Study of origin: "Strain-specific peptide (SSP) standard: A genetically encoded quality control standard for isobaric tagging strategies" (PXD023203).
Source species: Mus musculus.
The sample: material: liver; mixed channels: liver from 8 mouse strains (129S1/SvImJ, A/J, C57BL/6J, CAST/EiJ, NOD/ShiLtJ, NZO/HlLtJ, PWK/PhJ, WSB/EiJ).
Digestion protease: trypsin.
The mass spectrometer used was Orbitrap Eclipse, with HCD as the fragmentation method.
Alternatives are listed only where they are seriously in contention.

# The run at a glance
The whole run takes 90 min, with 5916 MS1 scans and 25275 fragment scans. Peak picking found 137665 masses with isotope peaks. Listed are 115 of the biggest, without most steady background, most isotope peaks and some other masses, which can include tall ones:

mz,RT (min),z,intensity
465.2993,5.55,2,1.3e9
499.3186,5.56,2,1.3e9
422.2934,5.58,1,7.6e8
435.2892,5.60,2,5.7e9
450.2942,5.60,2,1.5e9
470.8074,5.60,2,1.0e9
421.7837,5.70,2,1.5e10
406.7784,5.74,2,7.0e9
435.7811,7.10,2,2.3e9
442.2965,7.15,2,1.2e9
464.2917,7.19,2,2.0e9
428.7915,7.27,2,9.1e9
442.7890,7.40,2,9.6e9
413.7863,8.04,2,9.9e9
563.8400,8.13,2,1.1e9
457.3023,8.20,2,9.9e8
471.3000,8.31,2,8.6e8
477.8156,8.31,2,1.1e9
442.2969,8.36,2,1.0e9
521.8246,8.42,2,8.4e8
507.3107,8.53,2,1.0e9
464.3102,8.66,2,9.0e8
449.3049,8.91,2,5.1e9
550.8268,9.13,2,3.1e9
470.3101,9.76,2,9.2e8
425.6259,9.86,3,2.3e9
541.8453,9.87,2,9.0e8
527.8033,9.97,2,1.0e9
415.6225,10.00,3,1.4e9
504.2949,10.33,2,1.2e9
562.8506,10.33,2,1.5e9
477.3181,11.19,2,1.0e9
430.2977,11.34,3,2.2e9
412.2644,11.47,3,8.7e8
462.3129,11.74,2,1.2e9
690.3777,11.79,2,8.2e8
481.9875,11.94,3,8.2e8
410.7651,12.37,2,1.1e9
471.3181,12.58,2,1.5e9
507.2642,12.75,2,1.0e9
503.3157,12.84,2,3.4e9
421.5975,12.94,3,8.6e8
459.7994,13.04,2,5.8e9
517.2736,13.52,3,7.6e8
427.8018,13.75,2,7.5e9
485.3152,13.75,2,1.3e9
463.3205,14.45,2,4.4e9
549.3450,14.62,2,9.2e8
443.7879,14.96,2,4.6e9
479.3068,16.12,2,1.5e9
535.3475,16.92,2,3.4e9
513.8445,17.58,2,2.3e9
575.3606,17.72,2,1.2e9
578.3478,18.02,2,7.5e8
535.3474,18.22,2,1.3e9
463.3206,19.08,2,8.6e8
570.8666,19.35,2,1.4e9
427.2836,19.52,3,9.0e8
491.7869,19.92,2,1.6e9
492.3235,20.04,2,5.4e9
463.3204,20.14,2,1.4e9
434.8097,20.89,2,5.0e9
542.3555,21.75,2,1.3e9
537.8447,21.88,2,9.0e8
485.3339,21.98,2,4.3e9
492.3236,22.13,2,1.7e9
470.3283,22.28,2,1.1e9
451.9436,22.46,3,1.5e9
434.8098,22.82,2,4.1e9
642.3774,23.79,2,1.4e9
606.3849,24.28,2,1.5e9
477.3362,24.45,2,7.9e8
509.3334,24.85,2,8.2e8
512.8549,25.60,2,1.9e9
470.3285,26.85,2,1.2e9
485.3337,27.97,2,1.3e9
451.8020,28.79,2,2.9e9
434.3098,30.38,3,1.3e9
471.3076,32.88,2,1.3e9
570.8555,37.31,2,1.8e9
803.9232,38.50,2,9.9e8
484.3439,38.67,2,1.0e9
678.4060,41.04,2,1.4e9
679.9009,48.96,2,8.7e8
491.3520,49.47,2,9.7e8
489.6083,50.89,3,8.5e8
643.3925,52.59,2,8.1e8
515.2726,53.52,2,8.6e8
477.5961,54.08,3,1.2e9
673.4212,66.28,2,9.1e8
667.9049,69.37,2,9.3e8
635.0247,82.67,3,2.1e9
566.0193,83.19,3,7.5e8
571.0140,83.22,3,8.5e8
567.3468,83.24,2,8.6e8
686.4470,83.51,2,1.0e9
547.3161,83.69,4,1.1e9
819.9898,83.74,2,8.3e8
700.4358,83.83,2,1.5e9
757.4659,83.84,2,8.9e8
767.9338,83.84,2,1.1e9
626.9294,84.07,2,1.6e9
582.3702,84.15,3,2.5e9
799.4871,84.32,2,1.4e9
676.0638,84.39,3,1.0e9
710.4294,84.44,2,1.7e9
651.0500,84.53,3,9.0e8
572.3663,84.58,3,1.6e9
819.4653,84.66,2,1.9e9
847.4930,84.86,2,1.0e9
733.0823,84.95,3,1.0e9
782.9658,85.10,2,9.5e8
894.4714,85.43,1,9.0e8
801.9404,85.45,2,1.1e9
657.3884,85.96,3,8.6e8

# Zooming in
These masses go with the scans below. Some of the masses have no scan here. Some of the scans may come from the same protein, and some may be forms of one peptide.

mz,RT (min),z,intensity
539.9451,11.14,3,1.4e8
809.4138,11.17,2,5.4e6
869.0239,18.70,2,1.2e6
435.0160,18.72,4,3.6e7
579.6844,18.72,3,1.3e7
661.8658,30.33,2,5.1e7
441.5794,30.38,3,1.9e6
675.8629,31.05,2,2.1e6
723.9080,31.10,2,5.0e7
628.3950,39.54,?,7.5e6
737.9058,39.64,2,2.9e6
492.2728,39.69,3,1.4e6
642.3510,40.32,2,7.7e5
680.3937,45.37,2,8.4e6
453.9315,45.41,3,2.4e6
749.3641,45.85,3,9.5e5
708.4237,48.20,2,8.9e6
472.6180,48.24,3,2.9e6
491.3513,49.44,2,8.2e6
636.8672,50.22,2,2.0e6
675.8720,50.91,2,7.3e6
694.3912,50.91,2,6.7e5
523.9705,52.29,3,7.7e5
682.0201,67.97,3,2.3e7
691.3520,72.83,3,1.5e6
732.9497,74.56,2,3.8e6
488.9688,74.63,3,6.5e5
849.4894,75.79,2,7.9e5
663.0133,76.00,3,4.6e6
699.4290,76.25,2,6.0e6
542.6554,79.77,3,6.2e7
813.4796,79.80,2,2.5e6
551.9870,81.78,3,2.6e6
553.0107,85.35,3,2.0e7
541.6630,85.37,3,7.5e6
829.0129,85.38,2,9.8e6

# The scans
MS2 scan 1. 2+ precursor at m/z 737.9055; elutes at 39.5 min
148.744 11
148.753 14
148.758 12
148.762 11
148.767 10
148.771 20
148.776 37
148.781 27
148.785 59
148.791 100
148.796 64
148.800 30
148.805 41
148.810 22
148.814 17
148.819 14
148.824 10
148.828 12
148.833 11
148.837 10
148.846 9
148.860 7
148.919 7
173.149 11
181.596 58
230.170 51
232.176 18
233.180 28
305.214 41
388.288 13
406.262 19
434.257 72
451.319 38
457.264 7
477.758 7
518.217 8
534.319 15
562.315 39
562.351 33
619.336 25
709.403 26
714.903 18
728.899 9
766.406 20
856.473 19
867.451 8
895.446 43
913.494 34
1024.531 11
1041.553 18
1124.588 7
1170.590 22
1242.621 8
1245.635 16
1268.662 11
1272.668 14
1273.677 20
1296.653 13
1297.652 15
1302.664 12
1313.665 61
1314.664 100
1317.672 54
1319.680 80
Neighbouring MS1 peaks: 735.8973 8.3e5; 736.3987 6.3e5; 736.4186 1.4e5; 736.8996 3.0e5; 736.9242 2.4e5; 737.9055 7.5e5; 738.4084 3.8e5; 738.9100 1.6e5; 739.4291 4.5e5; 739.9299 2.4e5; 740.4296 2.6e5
Ions assigned: 451.319 -> y1; 709.403 -> y3; 856.473 -> y4; 913.494 -> y5; 1041.553 -> y6; 434.257 -> b1; 562.315 -> b2; 619.336 -> b3; 766.406 -> b4; 895.446 -> b5; 562.351 -> y2-H2O; 406.262 -> a1; 534.319 -> a2; 867.451 -> a5; 728.899 -> precursor-H2O++; 305.214 -> cleaved tag
Candidate: (tmtpro)-EQGFET(fo)K(tmtpro), probable, 90%

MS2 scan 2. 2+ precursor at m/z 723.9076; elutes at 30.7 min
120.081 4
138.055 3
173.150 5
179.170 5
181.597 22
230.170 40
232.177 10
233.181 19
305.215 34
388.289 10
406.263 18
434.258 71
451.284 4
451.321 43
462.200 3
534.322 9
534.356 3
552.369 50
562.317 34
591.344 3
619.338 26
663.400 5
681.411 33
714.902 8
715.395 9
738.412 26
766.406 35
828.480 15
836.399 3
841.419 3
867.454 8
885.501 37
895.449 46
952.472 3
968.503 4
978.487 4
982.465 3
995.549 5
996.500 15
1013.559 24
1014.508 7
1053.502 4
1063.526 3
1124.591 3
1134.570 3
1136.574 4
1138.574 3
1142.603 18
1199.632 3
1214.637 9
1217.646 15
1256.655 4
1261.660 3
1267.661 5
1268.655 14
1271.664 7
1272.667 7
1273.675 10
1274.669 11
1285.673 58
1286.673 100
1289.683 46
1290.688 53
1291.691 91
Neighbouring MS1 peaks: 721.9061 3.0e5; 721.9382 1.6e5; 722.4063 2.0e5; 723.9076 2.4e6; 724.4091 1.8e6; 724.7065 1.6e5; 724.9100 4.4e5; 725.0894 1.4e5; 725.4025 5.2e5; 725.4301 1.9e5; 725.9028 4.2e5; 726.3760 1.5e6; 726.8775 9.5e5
Compared with scan 1, the neutral mass is about 28.00 Da lighter. Shared peaks include that scan's b1, b2, b3, b4, b5 and y1. Shifted by that mass: scan 1's y3 to 681.411, y4 to 828.480, y5 to 885.501, y6 to 1013.559.
Ions assigned: 451.321 -> y1; 552.369 -> y2; 681.411 -> y3; 828.480 -> y4; 885.501 -> y5; 1013.559 -> y6; 434.258 -> b1; 562.317 -> b2; 619.338 -> b3; 766.406 -> b4; 895.449 -> b5; 996.500 -> b6; 534.356 -> y2-H2O; 663.400 -> y3-H2O; 995.549 -> y6-H2O; 978.487 -> b6-H2O; 406.263 -> a1; 534.322 -> a2; 591.344 -> a3; 738.412 -> a4; 867.454 -> a5; 968.503 -> a6; 714.902 -> precursor-H2O++; 715.395 -> precursor-NH3++; 462.200 -> internal QGFE; 120.081 -> immonium F; 305.215 -> cleaved tag
Candidate: (tmtpro)-EQGFETK(tmtpro), confident, 99%

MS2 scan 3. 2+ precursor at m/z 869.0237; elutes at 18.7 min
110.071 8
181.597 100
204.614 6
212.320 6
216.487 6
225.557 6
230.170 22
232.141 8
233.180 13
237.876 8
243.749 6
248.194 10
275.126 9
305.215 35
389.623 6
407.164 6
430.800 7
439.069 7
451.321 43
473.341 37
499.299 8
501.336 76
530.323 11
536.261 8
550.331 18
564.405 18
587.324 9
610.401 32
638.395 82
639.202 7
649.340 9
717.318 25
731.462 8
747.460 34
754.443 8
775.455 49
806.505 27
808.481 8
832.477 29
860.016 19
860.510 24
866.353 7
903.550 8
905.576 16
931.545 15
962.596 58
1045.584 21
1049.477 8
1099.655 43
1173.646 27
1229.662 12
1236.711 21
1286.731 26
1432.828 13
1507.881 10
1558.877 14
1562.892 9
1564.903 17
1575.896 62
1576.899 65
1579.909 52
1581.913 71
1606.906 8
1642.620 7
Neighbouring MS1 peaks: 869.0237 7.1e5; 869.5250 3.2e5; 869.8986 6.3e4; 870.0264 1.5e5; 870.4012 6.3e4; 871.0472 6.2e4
Ions assigned: 451.321 -> y1; 564.405 -> y2; 806.505 -> y4; 905.576 -> y5; 962.596 -> y6; 1099.655 -> y7; 550.331 -> y7++; 1236.711 -> y8; 501.336 -> b2; 638.395 -> b3; 775.455 -> b4; 832.477 -> b5; 931.545 -> b6; 1045.584 -> b7; 1173.646 -> b8; 587.324 -> b8++; 1286.731 -> b9; 473.341 -> a2; 610.401 -> a3; 747.460 -> a4; 903.550 -> a6; 860.016 -> precursor-H2O++; 860.510 -> precursor-NH3++; 275.126 -> internal HH; 110.071 -> immonium H; 305.215 -> cleaved tag
Candidate: (tmtpro)-PVHHGVNQLK(tmtpro), confident, 99%

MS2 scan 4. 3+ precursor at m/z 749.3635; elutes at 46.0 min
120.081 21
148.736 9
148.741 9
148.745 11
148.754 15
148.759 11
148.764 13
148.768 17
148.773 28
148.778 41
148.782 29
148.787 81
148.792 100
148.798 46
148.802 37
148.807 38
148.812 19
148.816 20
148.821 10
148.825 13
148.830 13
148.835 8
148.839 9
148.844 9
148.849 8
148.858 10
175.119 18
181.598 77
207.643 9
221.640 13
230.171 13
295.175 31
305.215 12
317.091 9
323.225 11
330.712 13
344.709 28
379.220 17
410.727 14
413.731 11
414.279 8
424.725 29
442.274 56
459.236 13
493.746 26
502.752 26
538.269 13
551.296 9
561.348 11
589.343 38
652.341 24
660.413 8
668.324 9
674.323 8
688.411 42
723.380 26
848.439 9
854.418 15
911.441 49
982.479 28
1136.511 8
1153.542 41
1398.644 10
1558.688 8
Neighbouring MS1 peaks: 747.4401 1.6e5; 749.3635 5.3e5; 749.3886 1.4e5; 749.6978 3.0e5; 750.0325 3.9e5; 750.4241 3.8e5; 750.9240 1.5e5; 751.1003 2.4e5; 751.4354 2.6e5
Ions assigned: 175.119 -> y1; 551.296 -> y5; 652.341 -> y6; 723.380 -> y7; 854.418 -> y8; 911.441 -> y9; 982.479 -> y10; 1153.542 -> y12; 1398.644 -> y15; 1558.688 -> y16; 442.274 -> b1; 221.640 -> b1++; 589.343 -> b2; 295.175 -> b2++; 688.411 -> b3; 344.709 -> b3++; 848.439 -> b4; 424.725 -> b4++; 668.324 -> b10++; 1136.511 -> y12-NH3; 459.236 -> b5-H2O++; 502.752 -> b6-H2O++; 538.269 -> b7-H2O++; 414.279 -> a1; 561.348 -> a2; 660.413 -> a3; 120.081 -> immonium F; 305.215 -> cleaved tag
Candidate: (tmtpro)-HFVC(cam)SSAGNAGMATAYAAR, confident, 99%

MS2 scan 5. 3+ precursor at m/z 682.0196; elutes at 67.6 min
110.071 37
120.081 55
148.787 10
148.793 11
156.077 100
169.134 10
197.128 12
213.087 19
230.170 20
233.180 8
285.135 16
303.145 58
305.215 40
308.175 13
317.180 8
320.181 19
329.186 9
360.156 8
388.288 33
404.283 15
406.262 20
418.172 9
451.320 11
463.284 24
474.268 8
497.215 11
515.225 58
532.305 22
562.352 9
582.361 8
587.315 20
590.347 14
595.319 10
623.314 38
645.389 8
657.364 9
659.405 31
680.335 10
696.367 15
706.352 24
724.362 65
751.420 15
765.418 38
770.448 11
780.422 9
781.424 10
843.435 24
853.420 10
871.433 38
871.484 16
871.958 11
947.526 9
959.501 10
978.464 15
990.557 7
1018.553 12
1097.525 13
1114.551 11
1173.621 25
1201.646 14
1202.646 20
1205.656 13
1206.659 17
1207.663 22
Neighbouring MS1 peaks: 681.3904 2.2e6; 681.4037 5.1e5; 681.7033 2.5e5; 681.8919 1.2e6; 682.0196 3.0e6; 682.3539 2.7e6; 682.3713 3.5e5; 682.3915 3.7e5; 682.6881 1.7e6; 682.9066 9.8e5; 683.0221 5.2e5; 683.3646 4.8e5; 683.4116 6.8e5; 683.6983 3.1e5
Ions assigned: 156.077 -> y1; 303.145 -> y2; 418.172 -> y3; 515.225 -> y4; 947.526 -> y5; 474.268 -> y5++; 1173.621 -> y7; 587.315 -> y7++; 406.262 -> b1; 463.284 -> b2; 623.314 -> b3; 724.362 -> b4; 871.433 -> b5; 1097.525 -> b7; 765.418 -> b8++; 285.135 -> y2-H2O; 497.215 -> y4-H2O; 706.352 -> b4-H2O; 853.420 -> b5-H2O; 595.319 -> a3; 696.367 -> a4; 843.435 -> a5; 213.087 -> internal PD; 360.156 -> internal PDF; 562.352 -> internal EK(tmtpro); 645.389 -> internal K(tmtpro)PD; 659.405 -> internal PEK(tmtpro); 871.484 -> internal PEK(tmtpro)PD; 1018.553 -> internal PEK(tmtpro)PDF; 110.071 -> immonium H; 120.081 -> immonium F; 305.215 -> cleaved tag
Candidate: (tmtpro)-TGC(cam)TFPEK(tmtpro)PDFH, confident, 99%

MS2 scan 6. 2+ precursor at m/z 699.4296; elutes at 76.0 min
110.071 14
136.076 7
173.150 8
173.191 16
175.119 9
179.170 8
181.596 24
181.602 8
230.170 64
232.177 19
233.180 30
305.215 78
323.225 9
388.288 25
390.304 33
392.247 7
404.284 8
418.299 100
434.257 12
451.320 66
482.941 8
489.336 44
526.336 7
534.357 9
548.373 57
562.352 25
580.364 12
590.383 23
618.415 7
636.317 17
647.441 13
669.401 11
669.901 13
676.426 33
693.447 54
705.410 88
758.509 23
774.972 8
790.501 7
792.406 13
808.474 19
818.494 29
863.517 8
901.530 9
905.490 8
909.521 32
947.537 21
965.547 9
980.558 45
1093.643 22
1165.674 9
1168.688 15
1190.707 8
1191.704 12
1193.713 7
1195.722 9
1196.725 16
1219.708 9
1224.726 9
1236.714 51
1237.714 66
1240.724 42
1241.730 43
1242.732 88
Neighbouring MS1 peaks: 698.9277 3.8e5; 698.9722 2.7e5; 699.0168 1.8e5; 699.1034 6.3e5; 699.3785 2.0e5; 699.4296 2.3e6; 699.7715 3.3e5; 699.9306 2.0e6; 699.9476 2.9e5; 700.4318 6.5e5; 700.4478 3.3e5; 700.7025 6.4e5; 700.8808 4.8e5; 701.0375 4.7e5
Ions assigned: 451.320 -> y1; 580.364 -> y2; 693.447 -> y3; 808.474 -> y4; 909.521 -> y5; 980.558 -> y6; 418.299 -> b1; 489.336 -> b2; 590.383 -> b3; 705.410 -> b4; 818.494 -> b5; 947.537 -> b6; 562.352 -> y2-H2O; 676.426 -> y3-NH3; 390.304 -> a1; 790.501 -> a5; 305.215 -> cleaved tag
Candidate: (tmtpro)-LATDLT(fo)K(tmtpro), probable, 90%

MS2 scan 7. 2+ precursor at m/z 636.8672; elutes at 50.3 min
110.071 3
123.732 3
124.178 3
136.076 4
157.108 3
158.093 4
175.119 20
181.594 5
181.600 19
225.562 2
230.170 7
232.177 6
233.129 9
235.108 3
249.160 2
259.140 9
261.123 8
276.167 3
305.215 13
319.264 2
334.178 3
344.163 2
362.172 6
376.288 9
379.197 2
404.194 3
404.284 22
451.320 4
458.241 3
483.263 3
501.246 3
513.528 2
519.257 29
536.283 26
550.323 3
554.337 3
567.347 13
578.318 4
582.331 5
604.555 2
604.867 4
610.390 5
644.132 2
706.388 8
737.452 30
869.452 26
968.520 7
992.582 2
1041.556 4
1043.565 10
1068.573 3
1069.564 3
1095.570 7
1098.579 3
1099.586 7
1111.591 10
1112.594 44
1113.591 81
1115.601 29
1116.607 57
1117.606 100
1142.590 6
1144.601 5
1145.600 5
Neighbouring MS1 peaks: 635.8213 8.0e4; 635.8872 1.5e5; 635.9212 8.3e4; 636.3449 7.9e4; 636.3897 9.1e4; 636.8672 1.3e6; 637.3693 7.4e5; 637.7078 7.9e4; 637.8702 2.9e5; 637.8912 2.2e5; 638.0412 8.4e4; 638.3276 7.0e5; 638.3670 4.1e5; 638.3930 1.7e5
Ions assigned: 175.119 -> y1; 276.167 -> y2; 536.283 -> y4; 706.388 -> y6; 869.452 -> y7; 404.284 -> b1; 567.347 -> b2; 737.452 -> b4; 157.108 -> y1-H2O; 158.093 -> y1-NH3; 259.140 -> y2-NH3; 519.257 -> y4-NH3; 376.288 -> a1; 610.390 -> a3; 334.178 -> internal YAV; 344.163 -> internal PYT-H2O; 362.172 -> internal PYT; 136.076 -> immonium Y; 305.215 -> cleaved tag
Candidate: (tmtpro)-VYAVPYTR, confident, 99%

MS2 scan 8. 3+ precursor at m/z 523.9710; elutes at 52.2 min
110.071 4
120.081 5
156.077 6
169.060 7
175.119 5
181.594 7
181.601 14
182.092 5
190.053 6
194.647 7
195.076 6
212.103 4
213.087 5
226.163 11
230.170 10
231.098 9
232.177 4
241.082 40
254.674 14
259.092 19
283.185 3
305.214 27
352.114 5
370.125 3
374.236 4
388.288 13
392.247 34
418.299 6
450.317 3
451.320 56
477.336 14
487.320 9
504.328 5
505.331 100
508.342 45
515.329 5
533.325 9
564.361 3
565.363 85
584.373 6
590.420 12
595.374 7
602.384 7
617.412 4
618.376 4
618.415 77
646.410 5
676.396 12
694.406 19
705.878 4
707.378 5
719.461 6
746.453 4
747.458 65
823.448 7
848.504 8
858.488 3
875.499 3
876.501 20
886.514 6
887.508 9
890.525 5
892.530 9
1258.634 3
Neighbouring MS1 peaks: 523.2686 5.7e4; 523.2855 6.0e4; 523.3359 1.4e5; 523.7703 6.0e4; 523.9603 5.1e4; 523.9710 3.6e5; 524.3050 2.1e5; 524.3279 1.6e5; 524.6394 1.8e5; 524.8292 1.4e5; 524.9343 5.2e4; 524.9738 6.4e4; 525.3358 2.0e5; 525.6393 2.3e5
Ions assigned: 451.320 -> y1; 226.163 -> y1++; 508.342 -> y2; 254.674 -> y2++; 565.363 -> y3; 283.185 -> y3++; 694.406 -> y4; 823.448 -> y5; 392.247 -> b1; 505.331 -> b2; 618.415 -> b3; 747.458 -> b4; 876.501 -> b5; 676.396 -> y4-H2O; 487.320 -> b2-H2O; 858.488 -> b5-H2O; 477.336 -> a2; 590.420 -> a3; 719.461 -> a4; 848.504 -> a5; 231.098 -> internal EE-CO; 241.082 -> internal EE-H2O; 259.092 -> internal EE; 305.214 -> cleaved tag
Candidate: (tmtpro)-SLIEEEGGK(tmtpro), confident, 99%

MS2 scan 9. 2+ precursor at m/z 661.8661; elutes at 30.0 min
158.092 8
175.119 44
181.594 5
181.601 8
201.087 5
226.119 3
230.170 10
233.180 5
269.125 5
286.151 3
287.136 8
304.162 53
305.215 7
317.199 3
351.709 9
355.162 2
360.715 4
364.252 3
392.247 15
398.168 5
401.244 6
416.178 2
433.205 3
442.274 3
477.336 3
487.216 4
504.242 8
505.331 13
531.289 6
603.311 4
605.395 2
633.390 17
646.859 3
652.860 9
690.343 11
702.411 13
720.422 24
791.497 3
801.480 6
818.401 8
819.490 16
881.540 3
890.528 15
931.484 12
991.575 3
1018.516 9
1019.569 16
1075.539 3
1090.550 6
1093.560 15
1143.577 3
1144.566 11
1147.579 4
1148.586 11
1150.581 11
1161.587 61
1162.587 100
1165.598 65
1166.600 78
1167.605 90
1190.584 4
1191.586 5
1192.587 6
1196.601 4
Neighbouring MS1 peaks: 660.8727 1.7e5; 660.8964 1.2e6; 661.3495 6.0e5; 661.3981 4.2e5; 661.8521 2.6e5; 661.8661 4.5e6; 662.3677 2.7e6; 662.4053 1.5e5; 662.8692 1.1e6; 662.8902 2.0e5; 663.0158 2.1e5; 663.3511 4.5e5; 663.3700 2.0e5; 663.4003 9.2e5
Ions assigned: 175.119 -> y1; 304.162 -> y2; 433.205 -> y3; 504.242 -> y4; 603.311 -> y5; 690.343 -> y6; 818.401 -> y7; 931.484 -> y8; 392.247 -> b1; 505.331 -> b2; 633.390 -> b3; 720.422 -> b4; 819.490 -> b5; 890.528 -> b6; 1019.569 -> b7; 158.092 -> y1-NH3; 286.151 -> y2-H2O; 287.136 -> y2-NH3; 416.178 -> y3-NH3; 487.216 -> y4-NH3; 702.411 -> b4-H2O; 801.480 -> b5-H2O; 364.252 -> a1; 477.336 -> a2; 605.395 -> a3; 791.497 -> a5; 991.575 -> a7; 652.860 -> precursor-H2O++; 305.215 -> cleaved tag
Candidate: (tmtpro)-SLQSVAEER, confident, 99%

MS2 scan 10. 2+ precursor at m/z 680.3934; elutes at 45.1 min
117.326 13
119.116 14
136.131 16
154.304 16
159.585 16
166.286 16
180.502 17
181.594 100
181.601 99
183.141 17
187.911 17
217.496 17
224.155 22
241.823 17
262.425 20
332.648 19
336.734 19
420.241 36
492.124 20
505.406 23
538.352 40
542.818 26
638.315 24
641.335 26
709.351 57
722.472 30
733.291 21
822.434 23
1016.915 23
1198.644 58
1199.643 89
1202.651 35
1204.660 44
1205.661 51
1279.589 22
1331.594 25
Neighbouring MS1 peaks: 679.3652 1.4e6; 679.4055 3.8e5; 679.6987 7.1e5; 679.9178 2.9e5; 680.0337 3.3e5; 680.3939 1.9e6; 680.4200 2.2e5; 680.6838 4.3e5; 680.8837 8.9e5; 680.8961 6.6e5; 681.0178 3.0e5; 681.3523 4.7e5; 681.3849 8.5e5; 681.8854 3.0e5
Ions assigned: 538.352 -> y2; 722.472 -> y4; 420.241 -> b1; 638.315 -> b3; 709.351 -> b4; 822.434 -> b5
Candidate: (tmtpro)-DSMALSK(tmtpro), confident, 98%

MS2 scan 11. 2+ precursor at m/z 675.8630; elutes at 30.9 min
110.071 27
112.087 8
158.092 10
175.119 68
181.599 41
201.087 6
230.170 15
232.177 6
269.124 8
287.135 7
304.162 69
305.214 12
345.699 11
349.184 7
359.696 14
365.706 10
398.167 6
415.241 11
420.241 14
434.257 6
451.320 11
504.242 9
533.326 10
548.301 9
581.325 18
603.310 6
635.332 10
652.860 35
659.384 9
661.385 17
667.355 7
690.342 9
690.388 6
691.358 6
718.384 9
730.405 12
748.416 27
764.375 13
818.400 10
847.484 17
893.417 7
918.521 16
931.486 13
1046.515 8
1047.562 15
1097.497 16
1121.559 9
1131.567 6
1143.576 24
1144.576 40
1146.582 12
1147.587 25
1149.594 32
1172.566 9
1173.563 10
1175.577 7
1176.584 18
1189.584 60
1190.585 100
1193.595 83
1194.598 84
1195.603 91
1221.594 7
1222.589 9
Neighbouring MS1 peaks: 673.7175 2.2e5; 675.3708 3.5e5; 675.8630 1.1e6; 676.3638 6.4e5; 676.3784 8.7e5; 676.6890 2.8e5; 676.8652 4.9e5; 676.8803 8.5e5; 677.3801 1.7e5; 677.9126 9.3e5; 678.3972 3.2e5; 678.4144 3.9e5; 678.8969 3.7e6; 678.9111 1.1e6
Against scan 9, this peptide measures about 27.99 Da heavier. The peaks in common include scan 9's y1, y2, y4, y5, y6, y7 and y8. Moved by the same mass: that scan's b1 to 420.241, b2 to 533.326, b3 to 661.385, b4 to 748.416, b5 to 847.484.
Ions assigned: 175.119 -> y1; 304.162 -> y2; 504.242 -> y4; 603.310 -> y5; 690.342 -> y6; 818.400 -> y7; 931.486 -> y8; 420.241 -> b1; 533.326 -> b2; 661.385 -> b3; 748.416 -> b4; 847.484 -> b5; 918.521 -> b6; 1047.562 -> b7; 158.092 -> y1-NH3; 287.135 -> y2-NH3; 730.405 -> b4-H2O; 667.355 -> precursor-NH3++; 112.087 -> immonium R-NH3; 305.214 -> cleaved tag
Candidate: (tmtpro)-S(fo)LQSVAEER, probable, 90%

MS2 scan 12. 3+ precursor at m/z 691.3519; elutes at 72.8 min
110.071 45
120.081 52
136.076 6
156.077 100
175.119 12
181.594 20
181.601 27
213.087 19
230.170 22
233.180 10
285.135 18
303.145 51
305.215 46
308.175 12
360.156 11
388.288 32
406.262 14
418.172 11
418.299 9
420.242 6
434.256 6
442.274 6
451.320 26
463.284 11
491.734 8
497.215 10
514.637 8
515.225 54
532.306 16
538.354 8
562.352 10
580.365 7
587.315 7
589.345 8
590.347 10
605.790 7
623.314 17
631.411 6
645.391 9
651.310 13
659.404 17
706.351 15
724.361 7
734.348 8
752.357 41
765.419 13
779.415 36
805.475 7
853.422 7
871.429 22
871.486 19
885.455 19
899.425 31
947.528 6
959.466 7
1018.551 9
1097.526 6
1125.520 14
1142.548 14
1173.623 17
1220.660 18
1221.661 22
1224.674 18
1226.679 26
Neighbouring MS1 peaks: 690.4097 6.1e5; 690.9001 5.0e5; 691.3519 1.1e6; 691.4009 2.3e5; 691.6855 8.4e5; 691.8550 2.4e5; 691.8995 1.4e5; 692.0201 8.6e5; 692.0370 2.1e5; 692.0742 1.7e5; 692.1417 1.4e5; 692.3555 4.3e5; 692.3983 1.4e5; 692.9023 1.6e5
Ions assigned: no assignments
Candidate: no peptide assigned

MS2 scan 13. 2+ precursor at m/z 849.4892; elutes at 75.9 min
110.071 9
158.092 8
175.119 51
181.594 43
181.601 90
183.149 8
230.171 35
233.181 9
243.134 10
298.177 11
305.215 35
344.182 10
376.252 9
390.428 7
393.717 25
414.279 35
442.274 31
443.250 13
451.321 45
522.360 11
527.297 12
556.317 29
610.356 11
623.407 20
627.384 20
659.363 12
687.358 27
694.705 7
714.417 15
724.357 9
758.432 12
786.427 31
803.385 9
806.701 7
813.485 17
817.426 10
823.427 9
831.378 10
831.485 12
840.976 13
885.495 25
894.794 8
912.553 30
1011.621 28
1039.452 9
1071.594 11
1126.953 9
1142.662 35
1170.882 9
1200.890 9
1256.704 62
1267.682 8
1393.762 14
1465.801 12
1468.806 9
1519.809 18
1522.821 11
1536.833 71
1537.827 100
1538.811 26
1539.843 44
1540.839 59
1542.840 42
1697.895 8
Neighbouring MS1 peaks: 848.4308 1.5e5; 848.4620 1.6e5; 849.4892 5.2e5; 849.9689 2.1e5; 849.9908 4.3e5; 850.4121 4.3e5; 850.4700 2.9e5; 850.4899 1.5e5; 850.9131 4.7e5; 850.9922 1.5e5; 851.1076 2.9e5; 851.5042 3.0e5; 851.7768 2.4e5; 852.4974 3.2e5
Ions assigned: 175.119 -> y1; 627.384 -> y5; 714.417 -> y6; 813.485 -> y7; 912.553 -> y8; 1011.621 -> y9; 1142.662 -> y10; 1256.704 -> y11; 442.274 -> b1; 556.317 -> b2; 687.358 -> b3; 786.427 -> b4; 885.495 -> b5; 1071.594 -> b7; 158.092 -> y1-NH3; 610.356 -> y5-NH3; 527.297 -> b7-H2O++; 414.279 -> a1; 659.363 -> a3; 758.432 -> a4; 840.976 -> precursor-NH3++; 298.177 -> internal SPI; 110.071 -> immonium H; 305.215 -> cleaved tag
Candidate: (tmtpro)-HNMVVVSPILER, confident, 99%

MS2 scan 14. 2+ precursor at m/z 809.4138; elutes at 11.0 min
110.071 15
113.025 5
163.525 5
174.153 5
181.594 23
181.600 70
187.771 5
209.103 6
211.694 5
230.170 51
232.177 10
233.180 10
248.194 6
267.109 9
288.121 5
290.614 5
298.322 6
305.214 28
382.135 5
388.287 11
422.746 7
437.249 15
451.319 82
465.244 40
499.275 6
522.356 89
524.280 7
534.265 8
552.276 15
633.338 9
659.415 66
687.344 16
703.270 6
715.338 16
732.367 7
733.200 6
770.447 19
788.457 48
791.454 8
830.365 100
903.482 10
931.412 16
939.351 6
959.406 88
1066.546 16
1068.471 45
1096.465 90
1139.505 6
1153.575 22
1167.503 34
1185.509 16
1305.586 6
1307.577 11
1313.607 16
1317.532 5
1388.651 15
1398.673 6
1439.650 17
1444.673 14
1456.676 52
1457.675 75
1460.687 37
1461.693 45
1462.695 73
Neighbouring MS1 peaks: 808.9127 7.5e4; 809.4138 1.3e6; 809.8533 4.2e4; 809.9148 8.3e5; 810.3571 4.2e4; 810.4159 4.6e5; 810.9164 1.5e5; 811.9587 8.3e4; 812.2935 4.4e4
Ions assigned: 451.319 -> y1; 522.356 -> y2; 659.415 -> y3; 788.457 -> y4; 903.482 -> y5; 1066.546 -> y6; 1153.575 -> y7; 465.244 -> b1; 552.276 -> b2; 715.338 -> b3; 830.365 -> b4; 959.406 -> b5; 1096.465 -> b6; 1167.503 -> b7; 770.447 -> y4-H2O; 534.265 -> b2-H2O; 437.249 -> a1; 524.280 -> a2; 687.344 -> a3; 931.412 -> a5; 1068.471 -> a6; 1139.505 -> a7; 209.103 -> internal HA; 267.109 -> internal EH; 382.135 -> internal DEH; 110.071 -> immonium H; 305.214 -> cleaved tag
Candidate: (tmtpro)-C(cam)SYDEHAK(tmtpro), confident, 99%

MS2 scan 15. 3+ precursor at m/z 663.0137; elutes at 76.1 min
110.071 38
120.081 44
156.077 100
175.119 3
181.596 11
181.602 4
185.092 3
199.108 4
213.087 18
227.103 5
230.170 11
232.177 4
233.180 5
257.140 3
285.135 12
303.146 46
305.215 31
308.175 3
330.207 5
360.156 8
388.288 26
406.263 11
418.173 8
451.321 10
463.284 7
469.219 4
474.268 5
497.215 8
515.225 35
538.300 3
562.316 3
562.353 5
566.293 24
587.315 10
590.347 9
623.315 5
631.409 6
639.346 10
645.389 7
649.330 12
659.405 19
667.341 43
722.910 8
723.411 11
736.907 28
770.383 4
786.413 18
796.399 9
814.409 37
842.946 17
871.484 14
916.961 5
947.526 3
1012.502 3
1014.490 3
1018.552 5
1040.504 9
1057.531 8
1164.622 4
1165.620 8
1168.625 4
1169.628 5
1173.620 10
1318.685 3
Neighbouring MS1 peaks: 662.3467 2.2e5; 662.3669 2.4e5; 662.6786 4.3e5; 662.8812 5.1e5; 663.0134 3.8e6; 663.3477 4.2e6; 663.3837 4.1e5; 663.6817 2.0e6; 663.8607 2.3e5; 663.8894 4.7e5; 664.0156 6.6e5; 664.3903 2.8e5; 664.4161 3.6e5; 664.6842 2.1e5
Relative to scan 5, the neutral mass is about 57.02 Da lighter. The peaks in common include that scan's y1, y2, y3, y4, y5, y5++, y7 and y7++. Moved by the same mass, divided by the ion's charge: that scan's b3 to 566.293, b4 to 667.341, b5 to 814.409, b7 to 1040.504, b8++ to 736.907.
Ions assigned: 156.077 -> y1; 303.146 -> y2; 418.173 -> y3; 515.225 -> y4; 947.526 -> y5; 474.268 -> y5++; 1173.620 -> y7; 587.315 -> y7++; 406.263 -> b1; 463.284 -> b2; 566.293 -> b3; 667.341 -> b4; 814.409 -> b5; 1040.504 -> b7; 736.907 -> b8++; 842.946 -> b10++; 285.135 -> y2-H2O; 497.215 -> y4-H2O; 649.330 -> b4-H2O; 796.399 -> b5-H2O; 538.300 -> a3; 639.346 -> a4; 786.413 -> a5; 1012.502 -> a7; 185.092 -> internal PD-CO; 199.108 -> internal PE-CO; 213.087 -> internal PD; 227.103 -> internal PE; 360.156 -> internal PDF; 562.353 -> internal EK(tmtpro); 645.389 -> internal K(tmtpro)PD; 659.405 -> internal PEK(tmtpro); 871.484 -> internal PEK(tmtpro)PD; 1018.552 -> internal PEK(tmtpro)PDF; 110.071 -> immonium H; 120.081 -> immonium F; 305.215 -> cleaved tag
Candidate: (tmtpro)-TGCTFPEK(tmtpro)PDFH, confident, 99%

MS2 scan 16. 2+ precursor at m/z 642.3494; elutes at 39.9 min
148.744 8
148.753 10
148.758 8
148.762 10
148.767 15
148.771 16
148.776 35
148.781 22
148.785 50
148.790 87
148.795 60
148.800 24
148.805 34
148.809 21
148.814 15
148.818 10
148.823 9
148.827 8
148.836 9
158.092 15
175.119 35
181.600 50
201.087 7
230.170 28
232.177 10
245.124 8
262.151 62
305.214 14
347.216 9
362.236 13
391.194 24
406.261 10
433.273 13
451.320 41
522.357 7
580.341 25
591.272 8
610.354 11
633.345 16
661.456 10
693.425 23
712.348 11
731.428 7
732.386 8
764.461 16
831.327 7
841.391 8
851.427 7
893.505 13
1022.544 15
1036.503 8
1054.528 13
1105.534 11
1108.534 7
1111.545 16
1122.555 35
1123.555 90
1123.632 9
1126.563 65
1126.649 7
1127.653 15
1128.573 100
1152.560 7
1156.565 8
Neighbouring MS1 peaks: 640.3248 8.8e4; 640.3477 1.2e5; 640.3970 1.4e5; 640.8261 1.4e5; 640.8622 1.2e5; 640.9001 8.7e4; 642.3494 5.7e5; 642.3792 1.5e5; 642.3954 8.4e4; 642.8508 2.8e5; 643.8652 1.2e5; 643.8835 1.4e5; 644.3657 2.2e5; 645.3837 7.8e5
Ions assigned: 175.119 -> y1; 262.151 -> y2; 391.194 -> y3; 591.272 -> y5; 851.427 -> y7; 362.236 -> b1; 433.273 -> b2; 580.341 -> b3; 693.425 -> b4; 764.461 -> b5; 893.505 -> b6; 1022.544 -> b7; 158.092 -> y1-NH3; 245.124 -> y2-NH3; 633.345 -> precursor-H2O++; 305.214 -> cleaved tag
Candidate: (tmtpro)-GAFLAEESR, confident, 99%

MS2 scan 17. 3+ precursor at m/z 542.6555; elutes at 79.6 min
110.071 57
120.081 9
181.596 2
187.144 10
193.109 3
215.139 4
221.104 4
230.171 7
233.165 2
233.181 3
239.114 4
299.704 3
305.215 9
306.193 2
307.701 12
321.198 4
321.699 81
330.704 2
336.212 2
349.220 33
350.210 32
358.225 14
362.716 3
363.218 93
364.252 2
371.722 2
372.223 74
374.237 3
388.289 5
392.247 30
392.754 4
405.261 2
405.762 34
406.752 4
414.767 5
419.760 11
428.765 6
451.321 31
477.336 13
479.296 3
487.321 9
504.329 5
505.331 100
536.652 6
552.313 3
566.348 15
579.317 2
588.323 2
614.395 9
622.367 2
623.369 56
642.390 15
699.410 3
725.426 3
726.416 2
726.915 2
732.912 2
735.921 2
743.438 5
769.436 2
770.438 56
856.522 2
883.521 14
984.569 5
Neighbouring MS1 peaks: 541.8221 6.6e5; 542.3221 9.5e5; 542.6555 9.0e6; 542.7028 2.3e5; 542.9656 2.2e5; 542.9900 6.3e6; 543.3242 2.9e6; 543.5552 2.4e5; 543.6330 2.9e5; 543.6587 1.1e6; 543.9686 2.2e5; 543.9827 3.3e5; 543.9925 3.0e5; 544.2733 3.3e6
Ions assigned: 451.321 -> y1; 566.348 -> y2; 623.369 -> y3; 770.438 -> y4; 883.521 -> y5; 984.569 -> y6; 392.247 -> b1; 505.331 -> b2; 642.390 -> b3; 321.699 -> b3++; 743.438 -> b4; 372.223 -> b4++; 856.522 -> b5; 428.765 -> b5++; 588.323 -> b8++; 552.313 -> y7-H2O++; 487.321 -> b2-H2O; 725.426 -> b4-H2O; 363.218 -> b4-H2O++; 419.760 -> b5-H2O++; 579.317 -> b8-H2O++; 364.252 -> a1; 477.336 -> a2; 614.395 -> a3; 536.652 -> precursor-H2O+++; 187.144 -> internal TL-CO; 215.139 -> internal TL; 221.104 -> internal HT-H2O; 239.114 -> internal HT; 110.071 -> immonium H; 120.081 -> immonium F; 305.215 -> cleaved tag
Candidate: (tmtpro)-SLHTLFGDK(tmtpro), confident, 99%

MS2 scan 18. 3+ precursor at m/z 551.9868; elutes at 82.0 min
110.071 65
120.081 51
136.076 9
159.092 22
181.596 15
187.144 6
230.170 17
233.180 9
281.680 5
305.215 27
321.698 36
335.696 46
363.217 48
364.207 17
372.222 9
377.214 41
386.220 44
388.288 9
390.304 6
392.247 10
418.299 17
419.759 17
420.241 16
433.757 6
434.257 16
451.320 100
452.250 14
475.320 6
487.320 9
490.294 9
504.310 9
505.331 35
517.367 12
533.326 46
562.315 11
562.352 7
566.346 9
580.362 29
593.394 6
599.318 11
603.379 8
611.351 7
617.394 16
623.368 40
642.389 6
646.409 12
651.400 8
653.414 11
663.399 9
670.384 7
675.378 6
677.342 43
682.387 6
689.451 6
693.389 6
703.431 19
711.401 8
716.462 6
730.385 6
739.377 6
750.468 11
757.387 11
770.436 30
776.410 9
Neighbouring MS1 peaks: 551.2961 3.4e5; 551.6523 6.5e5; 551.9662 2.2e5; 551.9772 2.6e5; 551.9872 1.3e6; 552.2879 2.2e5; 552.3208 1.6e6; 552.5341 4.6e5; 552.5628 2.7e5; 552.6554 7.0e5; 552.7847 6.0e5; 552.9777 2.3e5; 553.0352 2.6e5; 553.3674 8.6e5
Compared with scan 17, the neutral mass is about 27.99 Da heavier. The peaks in common include scan 17's b1, b2, b3, b3++, y1, y2, y3 and y4. Shifted by that mass, divided by the ion's charge: scan 17's b4++ to 386.220.
Ions assigned: 451.320 -> y1; 566.346 -> y2; 623.368 -> y3; 770.436 -> y4; 392.247 -> b1; 505.331 -> b2; 642.389 -> b3; 321.698 -> b3++; 386.220 -> b4++; 487.320 -> b2-H2O; 377.214 -> b4-H2O++; 433.757 -> b5-H2O++; 110.071 -> immonium H; 120.081 -> immonium F; 305.215 -> cleaved tag
Candidate: (tmtpro)-SLHT(fo)LFGDK(tmtpro), possible, 50% / (tmtpro)-S(fo)LHTLFGDK(tmtpro), unlikely, 35%
These differ only in where the modification sits.

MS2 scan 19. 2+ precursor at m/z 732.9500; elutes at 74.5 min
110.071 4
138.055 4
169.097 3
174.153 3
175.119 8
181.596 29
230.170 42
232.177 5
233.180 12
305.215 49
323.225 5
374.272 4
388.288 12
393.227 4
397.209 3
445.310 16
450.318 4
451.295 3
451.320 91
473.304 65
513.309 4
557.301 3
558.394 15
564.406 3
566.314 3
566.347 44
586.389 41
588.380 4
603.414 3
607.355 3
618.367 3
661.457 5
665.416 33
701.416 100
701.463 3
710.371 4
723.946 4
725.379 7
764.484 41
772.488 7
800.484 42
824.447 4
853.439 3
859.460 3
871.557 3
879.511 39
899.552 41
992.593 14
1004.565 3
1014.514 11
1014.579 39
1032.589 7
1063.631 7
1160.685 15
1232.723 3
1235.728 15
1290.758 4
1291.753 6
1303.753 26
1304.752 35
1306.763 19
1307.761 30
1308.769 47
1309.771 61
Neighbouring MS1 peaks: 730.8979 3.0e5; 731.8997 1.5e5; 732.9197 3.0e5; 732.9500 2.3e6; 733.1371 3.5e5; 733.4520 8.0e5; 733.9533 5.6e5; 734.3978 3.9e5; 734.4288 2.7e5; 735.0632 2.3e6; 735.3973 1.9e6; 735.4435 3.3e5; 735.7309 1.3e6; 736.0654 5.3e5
Ions assigned: 451.320 -> y1; 566.347 -> y2; 665.416 -> y3; 764.484 -> y4; 879.511 -> y5; 992.593 -> y6; 1063.631 -> y7; 473.304 -> b2; 586.389 -> b3; 701.416 -> b4; 800.484 -> b5; 899.552 -> b6; 1014.579 -> b7; 374.272 -> a1; 445.310 -> a2; 558.394 -> a3; 772.488 -> a5; 871.557 -> a6; 723.946 -> precursor-H2O++; 305.215 -> cleaved tag
Candidate: (tmtpro)-PAIDVVDK(tmtpro), confident, 99%

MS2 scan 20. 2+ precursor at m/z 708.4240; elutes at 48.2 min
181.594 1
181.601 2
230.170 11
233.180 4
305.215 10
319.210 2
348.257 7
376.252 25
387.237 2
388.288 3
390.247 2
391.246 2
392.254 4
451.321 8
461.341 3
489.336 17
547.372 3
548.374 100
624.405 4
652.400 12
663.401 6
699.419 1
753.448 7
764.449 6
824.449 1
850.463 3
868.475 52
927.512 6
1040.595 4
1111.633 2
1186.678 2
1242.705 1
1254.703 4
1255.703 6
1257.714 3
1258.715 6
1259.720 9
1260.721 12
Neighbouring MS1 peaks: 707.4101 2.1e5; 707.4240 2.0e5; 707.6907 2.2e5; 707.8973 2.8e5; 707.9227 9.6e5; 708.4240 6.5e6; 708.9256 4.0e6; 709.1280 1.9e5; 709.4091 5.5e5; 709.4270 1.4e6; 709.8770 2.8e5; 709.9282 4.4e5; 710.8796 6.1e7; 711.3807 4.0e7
Ions assigned: 451.321 -> y1; 548.374 -> y2; 663.401 -> y3; 764.449 -> y4; 927.512 -> y5; 1040.595 -> y6; 376.252 -> b1; 489.336 -> b2; 652.400 -> b3; 753.448 -> b4; 868.475 -> b5; 850.463 -> b5-H2O; 348.257 -> a1; 461.341 -> a2; 624.405 -> a3; 699.419 -> precursor-H2O++; 305.215 -> cleaved tag
Candidate: (tmtpro)-ALYTDPK(tmtpro), confident, 99%

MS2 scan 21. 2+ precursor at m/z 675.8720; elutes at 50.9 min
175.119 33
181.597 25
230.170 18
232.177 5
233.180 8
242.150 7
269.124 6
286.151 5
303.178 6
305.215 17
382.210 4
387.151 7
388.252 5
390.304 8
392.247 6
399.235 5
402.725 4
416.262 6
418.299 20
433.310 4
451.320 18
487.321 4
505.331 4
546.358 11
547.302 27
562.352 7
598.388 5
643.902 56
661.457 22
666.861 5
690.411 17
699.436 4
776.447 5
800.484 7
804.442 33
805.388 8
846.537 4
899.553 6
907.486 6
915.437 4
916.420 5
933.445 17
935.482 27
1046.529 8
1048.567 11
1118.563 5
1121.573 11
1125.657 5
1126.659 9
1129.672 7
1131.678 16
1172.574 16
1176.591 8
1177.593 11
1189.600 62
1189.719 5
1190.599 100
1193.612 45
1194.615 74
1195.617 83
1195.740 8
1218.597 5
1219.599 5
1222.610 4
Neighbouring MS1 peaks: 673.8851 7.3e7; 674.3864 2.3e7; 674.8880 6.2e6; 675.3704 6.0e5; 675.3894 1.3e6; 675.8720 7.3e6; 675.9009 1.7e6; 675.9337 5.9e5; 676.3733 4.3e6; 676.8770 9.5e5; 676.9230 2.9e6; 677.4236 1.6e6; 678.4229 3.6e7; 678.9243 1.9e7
Ions assigned: 175.119 -> y1; 303.178 -> y2; 416.262 -> y3; 547.302 -> y4; 805.388 -> y6; 933.445 -> y7; 418.299 -> b1; 546.358 -> b2; 804.442 -> b4; 935.482 -> b5; 1048.567 -> b6; 286.151 -> y2-NH3; 399.235 -> y3-NH3; 915.437 -> y7-H2O; 916.420 -> y7-NH3; 390.304 -> a1; 776.447 -> a4; 907.486 -> a5; 666.861 -> precursor-H2O++; 387.151 -> internal QEE; 305.215 -> cleaved tag
Candidate: (tmtpro)-LQEEMLQR, probable, 95%

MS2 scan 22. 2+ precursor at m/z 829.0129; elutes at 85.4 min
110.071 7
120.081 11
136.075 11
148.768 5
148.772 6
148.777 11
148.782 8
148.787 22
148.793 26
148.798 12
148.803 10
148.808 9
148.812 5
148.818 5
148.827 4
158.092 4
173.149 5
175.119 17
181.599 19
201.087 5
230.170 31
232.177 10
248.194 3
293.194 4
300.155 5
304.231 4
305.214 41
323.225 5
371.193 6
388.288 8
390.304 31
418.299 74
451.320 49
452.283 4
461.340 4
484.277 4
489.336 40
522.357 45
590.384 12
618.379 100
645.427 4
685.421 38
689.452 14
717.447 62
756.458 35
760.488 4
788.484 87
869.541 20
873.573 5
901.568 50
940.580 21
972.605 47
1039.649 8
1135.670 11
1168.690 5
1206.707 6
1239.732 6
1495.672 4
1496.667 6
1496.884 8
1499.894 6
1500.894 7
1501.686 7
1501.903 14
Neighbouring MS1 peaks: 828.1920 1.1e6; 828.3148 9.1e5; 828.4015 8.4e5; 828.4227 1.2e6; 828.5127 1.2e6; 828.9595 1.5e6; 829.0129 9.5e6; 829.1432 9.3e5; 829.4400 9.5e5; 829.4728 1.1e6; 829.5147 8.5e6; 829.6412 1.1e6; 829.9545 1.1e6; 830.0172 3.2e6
Ions assigned: 451.320 -> y1; 522.357 -> y2; 685.421 -> y3; 756.458 -> y4; 869.541 -> y5; 940.580 -> y6; 1039.649 -> y7; 1168.690 -> y8; 1239.732 -> y9; 418.299 -> b1; 489.336 -> b2; 618.379 -> b3; 717.447 -> b4; 788.484 -> b5; 901.568 -> b6; 972.605 -> b7; 1135.670 -> b8; 1206.707 -> b9; 390.304 -> a1; 461.340 -> a2; 590.384 -> a3; 689.452 -> a4; 760.488 -> a5; 873.573 -> a6; 201.087 -> internal AE; 300.155 -> internal AEV; 371.193 -> internal AEVA; 136.075 -> immonium Y; 305.214 -> cleaved tag
Candidate: (tmtpro)-LAEVALAYAK(tmtpro), confident, 99%

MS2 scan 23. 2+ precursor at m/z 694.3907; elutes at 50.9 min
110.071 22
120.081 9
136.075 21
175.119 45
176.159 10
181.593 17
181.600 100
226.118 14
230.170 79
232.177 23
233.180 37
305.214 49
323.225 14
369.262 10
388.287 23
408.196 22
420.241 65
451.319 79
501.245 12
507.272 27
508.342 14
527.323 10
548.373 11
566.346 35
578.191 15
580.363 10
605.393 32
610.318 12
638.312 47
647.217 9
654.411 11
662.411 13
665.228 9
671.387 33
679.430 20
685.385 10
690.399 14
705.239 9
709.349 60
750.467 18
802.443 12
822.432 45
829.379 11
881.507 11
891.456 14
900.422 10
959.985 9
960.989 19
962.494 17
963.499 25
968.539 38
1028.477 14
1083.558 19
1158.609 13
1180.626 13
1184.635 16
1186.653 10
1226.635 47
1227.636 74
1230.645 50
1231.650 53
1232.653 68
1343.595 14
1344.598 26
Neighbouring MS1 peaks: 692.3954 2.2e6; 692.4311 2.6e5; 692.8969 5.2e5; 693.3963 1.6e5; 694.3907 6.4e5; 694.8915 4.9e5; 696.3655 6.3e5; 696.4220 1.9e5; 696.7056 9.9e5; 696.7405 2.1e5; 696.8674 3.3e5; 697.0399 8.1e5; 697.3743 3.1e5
Relative to scan 10, this peptide measures about 27.99 Da heavier. The peaks in common include scan 10's b1, b3, b4 and b5. Moved by the same mass: scan 10's y2 to 566.346, y4 to 750.467.
Ions assigned: 451.319 -> y1; 566.346 -> y2; 679.430 -> y3; 750.467 -> y4; 881.507 -> y5; 968.539 -> y6; 420.241 -> b1; 507.272 -> b2; 638.312 -> b3; 709.349 -> b4; 822.432 -> b5; 610.318 -> a3; 685.385 -> precursor-H2O++; 305.214 -> cleaved tag
Candidate: (tmtpro)-DSMALS(fo)K(tmtpro), probable, 90%

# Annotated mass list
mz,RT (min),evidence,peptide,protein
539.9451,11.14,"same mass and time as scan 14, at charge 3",(tmtpro)-C(cam)SYDEHAK(tmtpro),Alb
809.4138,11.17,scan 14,(tmtpro)-C(cam)SYDEHAK(tmtpro),Alb
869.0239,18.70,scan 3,(tmtpro)-PVHHGVNQLK(tmtpro),Rpl15
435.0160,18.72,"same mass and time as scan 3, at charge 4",(tmtpro)-PVHHGVNQLK(tmtpro),Rpl15
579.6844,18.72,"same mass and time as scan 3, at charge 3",(tmtpro)-PVHHGVNQLK(tmtpro),Rpl15
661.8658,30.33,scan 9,(tmtpro)-SLQSVAEER,Rpl15
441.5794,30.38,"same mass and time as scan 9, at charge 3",(tmtpro)-SLQSVAEER,Rpl15
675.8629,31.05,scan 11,(tmtpro)-S(fo)LQSVAEER,Rpl15
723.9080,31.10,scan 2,(tmtpro)-EQGFETK(tmtpro),Adk
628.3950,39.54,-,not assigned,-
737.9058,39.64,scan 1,(tmtpro)-EQGFET(fo)K(tmtpro),Adk
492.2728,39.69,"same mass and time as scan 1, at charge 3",(tmtpro)-EQGFET(fo)K(tmtpro),Adk
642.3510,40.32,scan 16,(tmtpro)-GAFLAEESR,Alad
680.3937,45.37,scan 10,(tmtpro)-DSMALSK(tmtpro),Sds
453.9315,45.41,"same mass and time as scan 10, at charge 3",(tmtpro)-DSMALSK(tmtpro),Sds
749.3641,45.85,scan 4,(tmtpro)-HFVC(cam)SSAGNAGMATAYAAR,Sds
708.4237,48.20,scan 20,(tmtpro)-ALYTDPK(tmtpro),Scpep1
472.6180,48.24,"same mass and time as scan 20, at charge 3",(tmtpro)-ALYTDPK(tmtpro),Scpep1
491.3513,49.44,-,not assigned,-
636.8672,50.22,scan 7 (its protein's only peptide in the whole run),(tmtpro)-VYAVPYTR,Ugt1a5 (rests on one peptide)
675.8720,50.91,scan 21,(tmtpro)-LQEEMLQR,Vim
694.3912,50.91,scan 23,(tmtpro)-DSMALS(fo)K(tmtpro),Sds
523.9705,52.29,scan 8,(tmtpro)-SLIEEEGGK(tmtpro),Pygl
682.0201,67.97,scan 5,(tmtpro)-TGC(cam)TFPEK(tmtpro)PDFH,Adk
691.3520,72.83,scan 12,not assigned,-
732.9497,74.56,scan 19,(tmtpro)-PAIDVVDK(tmtpro),Scpep1
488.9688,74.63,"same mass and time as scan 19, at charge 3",(tmtpro)-PAIDVVDK(tmtpro),Scpep1
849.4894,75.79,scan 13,(tmtpro)-HNMVVVSPILER,Upb1
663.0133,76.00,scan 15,(tmtpro)-TGCTFPEK(tmtpro)PDFH,Adk
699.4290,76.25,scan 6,(tmtpro)-LATDLT(fo)K(tmtpro),Alb
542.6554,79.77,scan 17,(tmtpro)-SLHTLFGDK(tmtpro),Alb
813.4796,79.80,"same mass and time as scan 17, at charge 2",(tmtpro)-SLHTLFGDK(tmtpro),Alb
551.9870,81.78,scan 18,(tmtpro)-SLHT(fo)LFGDK(tmtpro) (site uncertain),Alb
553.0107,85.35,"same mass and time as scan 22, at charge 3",(tmtpro)-LAEVALAYAK(tmtpro),Alad
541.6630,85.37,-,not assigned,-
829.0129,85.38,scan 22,(tmtpro)-LAEVALAYAK(tmtpro),Alad

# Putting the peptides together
- Scans 1, 2, 5 and 15: 2 peptides of Adenosine kinase (Adk, P55264). These scans cover residues 249-255 and 350-361 of its 361 residues.
- Scans 3, 9 and 11: 2 peptides of Large ribosomal subunit protein eL15 (Rpl15, Q9CZM2). These scans cover residues 84-93 and 97-105 of its 204 residues.
- Scans 4, 10 and 23: 2 peptides of L-serine dehydratase/L-threonine deaminase (Sds, Q8VBT2). These scans cover residues 15-21 and 59-77 of its 327 residues.
- Scans 6, 14, 17 and 18: 3 peptides of Albumin (Alb, P07724). These scans cover residues 58-65, 89-97 and 258-264 of its 608 residues.
- Scans 16 and 22: 2 peptides of Delta-aminolevulinic acid dehydratase (Alad, P10518). These scans cover residues 139-147 and 150-159 of its 330 residues.
- Scans 19 and 20: 2 peptides of Retinoid-inducible serine carboxypeptidase (Scpep1, Q920A5). These scans cover residues 348-355 and 401-407 of its 452 residues.